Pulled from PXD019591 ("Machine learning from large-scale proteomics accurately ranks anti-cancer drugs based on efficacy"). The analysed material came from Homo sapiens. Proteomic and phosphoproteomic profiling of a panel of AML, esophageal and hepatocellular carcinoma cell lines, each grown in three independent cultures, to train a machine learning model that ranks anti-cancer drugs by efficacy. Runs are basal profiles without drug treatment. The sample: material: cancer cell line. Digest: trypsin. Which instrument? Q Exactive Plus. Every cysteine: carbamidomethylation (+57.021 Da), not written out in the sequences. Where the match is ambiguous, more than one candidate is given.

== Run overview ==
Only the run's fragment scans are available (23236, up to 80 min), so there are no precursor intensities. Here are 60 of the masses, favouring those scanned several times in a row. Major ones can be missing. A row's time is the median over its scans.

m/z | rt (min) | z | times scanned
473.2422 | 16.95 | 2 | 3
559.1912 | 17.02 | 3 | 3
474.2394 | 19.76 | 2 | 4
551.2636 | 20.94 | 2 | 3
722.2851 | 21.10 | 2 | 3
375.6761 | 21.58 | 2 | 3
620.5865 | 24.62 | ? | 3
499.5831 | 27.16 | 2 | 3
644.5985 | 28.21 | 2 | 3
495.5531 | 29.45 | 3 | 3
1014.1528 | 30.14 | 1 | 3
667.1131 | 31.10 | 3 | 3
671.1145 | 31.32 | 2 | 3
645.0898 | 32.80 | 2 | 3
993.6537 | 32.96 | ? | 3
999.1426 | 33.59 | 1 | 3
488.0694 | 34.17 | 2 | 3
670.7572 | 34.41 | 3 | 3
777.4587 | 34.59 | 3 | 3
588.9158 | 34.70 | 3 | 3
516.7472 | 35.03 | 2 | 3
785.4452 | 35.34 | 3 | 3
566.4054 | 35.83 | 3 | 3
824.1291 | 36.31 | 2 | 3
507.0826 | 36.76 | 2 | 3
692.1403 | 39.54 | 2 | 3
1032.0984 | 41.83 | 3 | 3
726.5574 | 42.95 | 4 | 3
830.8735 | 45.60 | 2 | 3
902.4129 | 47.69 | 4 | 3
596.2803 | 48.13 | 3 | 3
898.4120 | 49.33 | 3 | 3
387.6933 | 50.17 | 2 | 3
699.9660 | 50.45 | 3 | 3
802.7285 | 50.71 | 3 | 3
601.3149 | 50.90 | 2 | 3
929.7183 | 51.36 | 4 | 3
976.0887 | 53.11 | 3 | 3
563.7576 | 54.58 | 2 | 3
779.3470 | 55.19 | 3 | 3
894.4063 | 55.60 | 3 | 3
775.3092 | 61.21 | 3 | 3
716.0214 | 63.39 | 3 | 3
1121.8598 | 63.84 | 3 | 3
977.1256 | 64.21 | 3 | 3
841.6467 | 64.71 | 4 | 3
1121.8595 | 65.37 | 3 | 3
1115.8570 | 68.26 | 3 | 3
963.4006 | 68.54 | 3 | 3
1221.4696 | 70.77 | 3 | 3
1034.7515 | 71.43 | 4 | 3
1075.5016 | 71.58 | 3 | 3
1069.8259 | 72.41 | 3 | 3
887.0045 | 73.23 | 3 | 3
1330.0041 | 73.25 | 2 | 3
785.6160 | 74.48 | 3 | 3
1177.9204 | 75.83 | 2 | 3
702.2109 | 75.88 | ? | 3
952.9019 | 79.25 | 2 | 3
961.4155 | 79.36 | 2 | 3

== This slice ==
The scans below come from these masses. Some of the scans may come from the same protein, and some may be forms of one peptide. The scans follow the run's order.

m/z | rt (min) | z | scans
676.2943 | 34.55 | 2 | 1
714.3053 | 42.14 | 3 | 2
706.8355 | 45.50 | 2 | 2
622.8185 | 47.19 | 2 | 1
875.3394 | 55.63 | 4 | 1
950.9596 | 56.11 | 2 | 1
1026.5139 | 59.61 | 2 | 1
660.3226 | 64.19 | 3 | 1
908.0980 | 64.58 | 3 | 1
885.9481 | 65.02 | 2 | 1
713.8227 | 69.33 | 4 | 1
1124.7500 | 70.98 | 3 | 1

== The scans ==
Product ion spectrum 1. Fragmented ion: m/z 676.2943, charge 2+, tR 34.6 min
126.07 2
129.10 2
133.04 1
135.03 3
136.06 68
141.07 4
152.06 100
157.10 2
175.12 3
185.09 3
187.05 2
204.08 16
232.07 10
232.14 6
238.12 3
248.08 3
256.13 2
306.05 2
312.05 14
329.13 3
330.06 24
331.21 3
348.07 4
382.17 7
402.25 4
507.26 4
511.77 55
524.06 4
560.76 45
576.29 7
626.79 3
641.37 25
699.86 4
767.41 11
Ions assigned: y1 175.12; y2 232.14; y3 331.21; y4 402.25; y7 641.37; y12^2+ 560.76; b2 232.07; b3 329.13; y9-98 767.41; y12-98^2+ 511.77; a1 133.04; a2 204.08; internal VG-28 129.10; internal VG 157.10; internal PS 185.09; internal APS-18 238.12; internal APS 256.13
Likeliest peptide: CAPSAGS[Phospho]PAAAVGR
ID confidence: 95%
Alternatives: none close

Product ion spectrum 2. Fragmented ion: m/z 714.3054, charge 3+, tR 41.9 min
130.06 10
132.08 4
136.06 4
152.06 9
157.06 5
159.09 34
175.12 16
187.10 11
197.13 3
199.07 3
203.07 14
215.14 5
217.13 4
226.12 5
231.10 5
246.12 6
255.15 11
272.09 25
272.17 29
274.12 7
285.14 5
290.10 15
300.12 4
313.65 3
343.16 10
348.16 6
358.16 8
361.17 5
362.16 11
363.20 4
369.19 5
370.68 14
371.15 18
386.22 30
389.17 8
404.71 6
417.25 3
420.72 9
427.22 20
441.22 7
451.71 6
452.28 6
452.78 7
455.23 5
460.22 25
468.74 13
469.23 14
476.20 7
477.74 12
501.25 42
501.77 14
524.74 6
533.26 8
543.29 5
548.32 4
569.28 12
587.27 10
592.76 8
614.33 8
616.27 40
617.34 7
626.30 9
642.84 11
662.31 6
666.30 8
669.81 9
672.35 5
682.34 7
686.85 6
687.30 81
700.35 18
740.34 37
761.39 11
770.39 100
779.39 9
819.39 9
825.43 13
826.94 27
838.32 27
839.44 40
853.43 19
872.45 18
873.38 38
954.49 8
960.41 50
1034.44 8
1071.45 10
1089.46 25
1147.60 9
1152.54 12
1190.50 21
Ions assigned: y1 175.12; y2 272.17; y3 386.22; y5 616.27; y6 687.30; y7 873.38; y8 960.41; y9 1089.46; y10 1190.50; b8 838.32; b9^2+ 476.20; y2-17 255.15; y3-17 369.19; y9-18 1071.45; b5-98 441.22; b6-98 569.28; b6-98^2+ 285.14; b7-98 626.30; b7-98^2+ 313.65; b8-98 740.34; b8-98^2+ 370.68; b9-98 853.43; b9-98^2+ 427.22; b10-18 1034.44; b10-98^2+ 477.74; internal LT-18 197.13; internal LT 215.14; internal TE 231.10; internal SW-28 246.12; internal SW 274.12; imm(W) 159.09
Likeliest peptide: RGSAS[Phospho]QGNLTESWADDNPR
ID confidence: 65%
Alternatives: RGS[Phospho]ASQGNLTESWADDNPR (confidence 35%)

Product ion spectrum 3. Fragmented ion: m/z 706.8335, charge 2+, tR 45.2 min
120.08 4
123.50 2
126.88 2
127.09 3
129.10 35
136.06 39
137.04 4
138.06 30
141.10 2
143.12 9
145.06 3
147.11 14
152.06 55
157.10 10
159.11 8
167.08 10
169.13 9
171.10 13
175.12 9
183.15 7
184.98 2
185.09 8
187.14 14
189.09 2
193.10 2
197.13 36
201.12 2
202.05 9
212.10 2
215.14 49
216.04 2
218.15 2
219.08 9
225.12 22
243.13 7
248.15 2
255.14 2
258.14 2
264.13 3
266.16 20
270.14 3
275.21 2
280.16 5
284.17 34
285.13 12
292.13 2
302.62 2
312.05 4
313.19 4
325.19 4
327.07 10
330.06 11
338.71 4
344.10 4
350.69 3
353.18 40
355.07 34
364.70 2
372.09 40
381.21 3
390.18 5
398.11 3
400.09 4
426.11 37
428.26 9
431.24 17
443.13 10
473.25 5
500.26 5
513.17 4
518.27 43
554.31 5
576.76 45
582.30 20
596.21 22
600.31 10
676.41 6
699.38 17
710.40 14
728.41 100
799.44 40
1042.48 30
Ions assigned: y1 147.11; y2 284.17; y3 431.24; y4 518.27; y6 728.41; y6^2+ 364.70; y7 799.44; y8 1042.48; b2 243.13; y1-18 129.10; y2-18 266.16; y4-18 500.26; y6-18 710.40; y9-18^2+ 576.76; b2-18 225.12; b3-18 353.18; b4-18 596.21; a2 215.14; internal LS 201.12; internal FH 285.13; internal QY[Phospho]-28 344.10; internal QY[Phospho] 372.09; internal QY[Phospho]A 443.13; internal PLSFH 582.30; imm(F) 120.08; imm(Y(ph)) 216.04
Likeliest peptide: EIQY[Phospho]APLSFHK
ID confidence: 99%
Alternatives: none close

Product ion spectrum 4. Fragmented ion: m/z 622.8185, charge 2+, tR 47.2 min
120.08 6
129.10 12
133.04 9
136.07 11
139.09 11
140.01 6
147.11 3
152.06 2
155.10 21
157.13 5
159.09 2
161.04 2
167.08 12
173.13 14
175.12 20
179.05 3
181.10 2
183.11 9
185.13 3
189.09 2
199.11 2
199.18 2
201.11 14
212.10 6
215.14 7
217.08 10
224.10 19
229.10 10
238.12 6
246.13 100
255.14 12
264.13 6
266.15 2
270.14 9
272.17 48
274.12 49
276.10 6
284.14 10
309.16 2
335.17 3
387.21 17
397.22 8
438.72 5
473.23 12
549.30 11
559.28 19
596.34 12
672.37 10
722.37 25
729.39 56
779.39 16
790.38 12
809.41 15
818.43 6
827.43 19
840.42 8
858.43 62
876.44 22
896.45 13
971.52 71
Ions assigned: y1 175.12; y2 272.17; y5 559.28; y6 672.37; y7 729.39; y8 858.43; y9 971.52; b2 274.12; b3 387.21; y2-17 255.14; y8-18 840.42; a1 133.04; a2 246.13
Likeliest peptide: CLIEGLSAEPR
ID confidence: 99%
Alternatives: none close

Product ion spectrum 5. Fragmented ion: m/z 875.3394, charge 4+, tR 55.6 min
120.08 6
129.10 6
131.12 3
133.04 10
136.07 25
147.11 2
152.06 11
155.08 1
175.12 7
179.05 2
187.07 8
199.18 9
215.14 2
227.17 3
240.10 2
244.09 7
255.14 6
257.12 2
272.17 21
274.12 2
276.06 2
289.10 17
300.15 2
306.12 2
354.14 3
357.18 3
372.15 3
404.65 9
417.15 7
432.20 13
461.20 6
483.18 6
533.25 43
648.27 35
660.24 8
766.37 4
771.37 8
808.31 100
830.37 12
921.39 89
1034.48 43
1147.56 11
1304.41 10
Ions assigned: y1 175.12; y2 272.17; y3 432.20; y4 533.25; y5 648.27; y6 808.31; y6^2+ 404.65; y7 921.39; y7^2+ 461.20; y8 1034.48; y9 1147.56; b10 1304.41; y2-17 255.14; internal GE 187.07; internal II-28 199.18; internal II 227.17; internal QD 244.09; internal QQ 257.12; internal LC 274.12; internal CD 276.06; internal CQ 289.10; internal GGEI 357.18; internal QGGE 372.15; internal CQQ 417.15; imm(C(cam)) 133.04
Likeliest peptide: DGYET[Phospho]DHQDYCEVCQQGGEIILCDTCPR
ID confidence: 60%
Alternatives: DGY[Phospho]ETDHQDYCEVCQQGGEIILCDTCPR (confidence 15%); DGYETDHQDY[Phospho]CEVCQQGGEIILCDTCPR (confidence 10%)

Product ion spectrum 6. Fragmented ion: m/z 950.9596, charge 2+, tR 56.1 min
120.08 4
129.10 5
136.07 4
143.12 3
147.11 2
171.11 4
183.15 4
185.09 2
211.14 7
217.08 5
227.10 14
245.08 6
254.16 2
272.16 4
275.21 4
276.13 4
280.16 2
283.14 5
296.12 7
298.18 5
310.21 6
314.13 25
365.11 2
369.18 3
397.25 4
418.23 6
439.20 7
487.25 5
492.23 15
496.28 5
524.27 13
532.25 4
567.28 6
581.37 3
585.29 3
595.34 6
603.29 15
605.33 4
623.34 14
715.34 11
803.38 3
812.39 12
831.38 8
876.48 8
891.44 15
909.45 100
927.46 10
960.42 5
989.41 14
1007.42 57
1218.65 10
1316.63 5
Ions assigned: y1 147.11; y4 418.23; y9 1007.42; y12 1316.63; b2 171.11; b3 272.16; y1-18 129.10; y5-98 487.25; y7-98 715.34; y8-98 812.39; y9-98 909.45; y9-18 989.41; y12-98 1218.65; b6-18 567.28; b9-18 876.48; a2 143.12; internal PI-28 183.15; internal SP 185.09; internal PI 211.14; internal ES 217.08; internal PE 227.10; internal SPI-18 280.16; internal PES-18 296.12; internal SPI 298.18; internal PIV 310.21; internal PES 314.13; internal SPIV 397.25; internal PESPI 524.27; internal PESPIV 623.34
Likeliest peptide: GLTPESPIVPPPMS[Phospho]PSSK
ID confidence: 98%
Alternatives: none close

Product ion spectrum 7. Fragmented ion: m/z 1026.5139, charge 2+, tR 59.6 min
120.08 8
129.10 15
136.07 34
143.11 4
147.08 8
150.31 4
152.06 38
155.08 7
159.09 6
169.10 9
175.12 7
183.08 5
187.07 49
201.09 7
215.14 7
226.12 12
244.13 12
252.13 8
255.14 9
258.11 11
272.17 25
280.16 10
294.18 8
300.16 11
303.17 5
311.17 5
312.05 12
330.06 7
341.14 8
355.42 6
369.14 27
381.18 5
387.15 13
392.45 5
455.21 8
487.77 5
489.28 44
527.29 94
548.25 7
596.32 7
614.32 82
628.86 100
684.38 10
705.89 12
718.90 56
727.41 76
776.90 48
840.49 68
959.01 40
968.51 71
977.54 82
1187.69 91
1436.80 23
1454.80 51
Ions assigned: y1 175.12; y2 272.17; y5 527.29; y6 614.32; y7 727.41; y8 840.49; y9^2+ 489.28; y11 1187.69; y14^2+ 776.90; b2 201.09; b3 258.11; b4 387.15; y2-17 255.14; y6-18 596.32; y12-98^2+ 628.86; y14-98 1454.80; b2-18 183.08; b4-18 369.14; internal PG 155.08; internal GE 187.07; internal GEL 300.16
Likeliest peptide: EAGELPTS[Phospho]PLHLLSPGTPR
ID confidence: 98%
Alternatives: none close

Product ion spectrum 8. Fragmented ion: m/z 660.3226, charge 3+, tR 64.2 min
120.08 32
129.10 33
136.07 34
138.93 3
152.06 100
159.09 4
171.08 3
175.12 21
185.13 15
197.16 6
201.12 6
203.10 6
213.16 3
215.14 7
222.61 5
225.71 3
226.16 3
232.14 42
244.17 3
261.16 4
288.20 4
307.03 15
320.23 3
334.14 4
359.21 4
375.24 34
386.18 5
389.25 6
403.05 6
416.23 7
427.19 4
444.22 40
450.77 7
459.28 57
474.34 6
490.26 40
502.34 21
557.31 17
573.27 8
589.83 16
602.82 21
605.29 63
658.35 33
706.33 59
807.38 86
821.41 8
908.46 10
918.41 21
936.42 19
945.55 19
Ions assigned: y1 175.12; y2 288.20; y3 375.24; y4 490.26; y5 605.29; y6 706.33; y7 807.38; y8 936.42; b3 389.25; b4 502.34; y8-18 918.41; b9-98 945.55; a4 474.34; internal SL 201.12; internal TT 203.10; internal LF 261.16; imm(F) 120.08
Likeliest peptide: KLFIGGLS[Phospho]FETTDDSLR
ID confidence: 99%
Alternatives: none close

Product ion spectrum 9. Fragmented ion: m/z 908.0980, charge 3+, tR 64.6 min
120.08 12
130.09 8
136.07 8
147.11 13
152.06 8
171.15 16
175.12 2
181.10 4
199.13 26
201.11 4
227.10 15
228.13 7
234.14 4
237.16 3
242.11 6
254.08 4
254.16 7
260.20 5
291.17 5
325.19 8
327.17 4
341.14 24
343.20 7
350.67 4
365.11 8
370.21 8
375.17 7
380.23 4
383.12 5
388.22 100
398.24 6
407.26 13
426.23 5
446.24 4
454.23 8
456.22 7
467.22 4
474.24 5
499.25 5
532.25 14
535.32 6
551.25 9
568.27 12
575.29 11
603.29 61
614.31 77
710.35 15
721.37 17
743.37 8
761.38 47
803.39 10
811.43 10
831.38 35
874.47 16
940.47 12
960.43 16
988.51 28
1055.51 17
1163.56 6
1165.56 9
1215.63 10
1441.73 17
Ions assigned: y1 147.11; y2 234.14; y3 291.17; y4 388.22; y6 614.31; y7 761.38; y8 874.47; y9 988.51; y11 1215.63; y13 1441.73; y13^2+ 721.37; b4 343.20; b5 474.24; b8 743.37; y1-17 130.09; y4-18 370.21; y5-18 499.25; b4-18 325.19; b5-18 456.22; a2 171.15; a5 446.24; internal PE 227.10; internal NL 228.13; internal PGS 242.11; internal PTAG 327.17; internal PEN 341.14; internal VGSM 375.17; internal PENL 454.23; internal PENLN 568.27; imm(F) 120.08
Likeliest peptide: VVGSMPTAGSAGS[Phospho]VPENLNLFPEPGSK
ID confidence: 85%
Alternatives: VVGSMPTAGS[Phospho]AGSVPENLNLFPEPGSK (confidence 10%)

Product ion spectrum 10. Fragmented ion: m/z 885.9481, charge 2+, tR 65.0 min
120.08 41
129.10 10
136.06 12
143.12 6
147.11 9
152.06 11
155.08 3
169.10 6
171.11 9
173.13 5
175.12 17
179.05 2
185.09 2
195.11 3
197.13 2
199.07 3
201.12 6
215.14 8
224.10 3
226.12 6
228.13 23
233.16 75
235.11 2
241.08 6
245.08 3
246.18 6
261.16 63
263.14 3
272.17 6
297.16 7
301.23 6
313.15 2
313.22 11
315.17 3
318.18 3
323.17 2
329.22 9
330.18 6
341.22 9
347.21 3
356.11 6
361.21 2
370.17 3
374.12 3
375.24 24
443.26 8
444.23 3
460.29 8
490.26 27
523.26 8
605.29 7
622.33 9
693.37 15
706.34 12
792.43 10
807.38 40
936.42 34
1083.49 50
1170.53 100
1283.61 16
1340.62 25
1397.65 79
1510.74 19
Compared with scan 8, this peptide measures about 208.06 Da lighter. Shared peaks include that scan's y1, y4, y5, y6, y7 and y8.
Ions assigned: y1 175.12; y4 490.26; y5 605.29; y6 706.34; y7 807.38; y8 936.42; y9 1083.49; y10 1170.53; y11 1283.61; y12 1340.62; y13 1397.65; y14 1510.74; b2 261.16; a2 233.16; internal IG-28 143.12; internal IG 171.11; internal LS-28 173.13; internal LS 201.12; internal IGG 228.13; internal SF 235.11; internal GGLS 315.17; internal FIG 318.18; internal IGGL 341.22; imm(F) 120.08
Likeliest peptide: LFIGGLSFETTDDSLR
ID confidence: 99%
Alternatives: none close

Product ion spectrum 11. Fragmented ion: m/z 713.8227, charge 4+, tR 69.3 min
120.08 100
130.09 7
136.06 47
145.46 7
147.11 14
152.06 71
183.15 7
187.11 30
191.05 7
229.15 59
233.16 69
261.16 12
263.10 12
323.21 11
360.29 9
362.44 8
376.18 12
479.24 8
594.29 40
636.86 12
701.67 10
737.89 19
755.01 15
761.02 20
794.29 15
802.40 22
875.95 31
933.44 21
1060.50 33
Ions assigned: y1 147.11; y10^2+ 636.86; y12^2+ 737.89; y13^2+ 802.40; y14^2+ 875.95; y15^2+ 933.44; b2 261.16; b3 376.18; y1-17 130.09; y18-98^2+ 1060.50; a2 233.16; internal FD 263.10; imm(F) 120.08
Likeliest peptide: LFDVCGS[Phospho]QDFESDLDRLKEEIEK
ID confidence: 90%
Alternatives: none close

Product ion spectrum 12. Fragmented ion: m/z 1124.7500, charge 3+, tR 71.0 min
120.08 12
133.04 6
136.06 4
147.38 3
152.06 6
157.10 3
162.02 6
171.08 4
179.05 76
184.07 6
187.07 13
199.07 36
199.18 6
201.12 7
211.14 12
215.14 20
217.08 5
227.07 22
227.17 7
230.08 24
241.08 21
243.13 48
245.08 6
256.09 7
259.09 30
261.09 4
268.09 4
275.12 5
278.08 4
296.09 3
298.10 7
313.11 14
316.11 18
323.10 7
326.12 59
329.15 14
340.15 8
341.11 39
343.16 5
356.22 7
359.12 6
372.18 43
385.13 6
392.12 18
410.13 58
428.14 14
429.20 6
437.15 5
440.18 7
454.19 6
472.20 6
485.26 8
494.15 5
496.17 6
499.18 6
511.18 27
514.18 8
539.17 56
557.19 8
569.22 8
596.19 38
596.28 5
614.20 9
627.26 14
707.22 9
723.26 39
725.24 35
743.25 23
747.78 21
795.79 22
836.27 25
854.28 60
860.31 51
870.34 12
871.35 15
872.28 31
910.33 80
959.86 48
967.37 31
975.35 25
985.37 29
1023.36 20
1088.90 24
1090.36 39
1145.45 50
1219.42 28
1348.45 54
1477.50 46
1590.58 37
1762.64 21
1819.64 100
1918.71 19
Ions assigned: y1 179.05; y2 326.12; y5 723.26; y6 860.31; y7 975.35; y8 1090.36; y9 1219.42; y10 1348.45; y11 1477.50; y12 1590.58; y12^2+ 795.79; y14 1762.64; y15 1819.64; y15^2+ 910.33; y16 1918.71; y16^2+ 959.86; y18^2+ 1088.90; y19^2+ 1145.45; b2 245.08; b3 359.12; y3-18 437.15; b2-18 227.07; b3-18 341.11; b4-98 428.14; b5-98 557.19; b6-98 614.20; b7-98 743.25; b8-98 872.28; b9-98 985.37; a2 217.08; internal VG 157.10; internal EG 187.07; internal IL-28 199.18; internal EI-28 215.14; internal IL 227.17; internal DN 230.08; internal EE-18 241.08; internal EI 243.13; internal EE 259.09; internal ME 261.09; internal HH 275.12; internal EGE-18 298.10; internal EGE 316.11; internal VGGD 329.15; internal EVGG 343.16; internal EIL 356.22; internal EEI 372.18; internal GEEI 429.20; internal EEIL 485.26; imm(F) 120.08; imm(C(cam)) 133.04
Likeliest peptide: EDNS[Phospho]EGEEILEEVGGDLEEEDDHHMEFC
ID confidence: 99%
Alternatives: none close

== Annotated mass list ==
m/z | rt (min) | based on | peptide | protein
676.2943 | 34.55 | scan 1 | CAPSAGS[Phospho]PAAAVGR | MEPCE
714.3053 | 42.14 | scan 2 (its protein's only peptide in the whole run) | RGSAS[Phospho]QGNLTESWADDNPR (site uncertain) | SIGLEC7 (rests on one peptide)
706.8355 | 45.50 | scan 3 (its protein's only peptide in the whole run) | EIQY[Phospho]APLSFHK | SIGLEC7 (rests on one peptide)
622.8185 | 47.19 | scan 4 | CLIEGLSAEPR | KPNB1
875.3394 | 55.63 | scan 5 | DGYET[Phospho]DHQDYCEVCQQGGEIILCDTCPR (site uncertain) | CHD4 (or a close relative)
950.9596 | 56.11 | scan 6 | GLTPESPIVPPPMS[Phospho]PSSK | DYNC1I2
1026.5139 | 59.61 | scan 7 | EAGELPTS[Phospho]PLHLLSPGTPR | L3MBTL2
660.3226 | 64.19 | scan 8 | KLFIGGLS[Phospho]FETTDDSLR | HNRNPA3
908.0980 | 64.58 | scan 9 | VVGSMPTAGSAGS[Phospho]VPENLNLFPEPGSK (site uncertain) | SMAP2
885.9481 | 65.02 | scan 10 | LFIGGLSFETTDDSLR | HNRNPA3
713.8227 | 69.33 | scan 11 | LFDVCGS[Phospho]QDFESDLDRLKEEIEK | RAD50
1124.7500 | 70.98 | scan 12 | EDNS[Phospho]EGEEILEEVGGDLEEEDDHHMEFC | CHD4

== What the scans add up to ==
- Scans 2 and 3: 2 peptides of Sialic acid-binding Ig-like lectin 7 (SIGLEC7, Q9Y286). These scans cover residues 402-420 and 434-444 of its 467 residues.
- Scans 5 and 12: 2 peptides of Chromodomain-helicase-DNA-binding protein 4 (CHD4, Q14839). These scans cover residues 363-390 and 425-452 of its 1912 residues. 1 of the peptides could also come from a close relative.
- Scans 8 and 10: 2 peptides of Heterogeneous nuclear ribonucleoprotein A3 (HNRNPA3, P51991). These scans cover residues 36-52 of its 378 residues.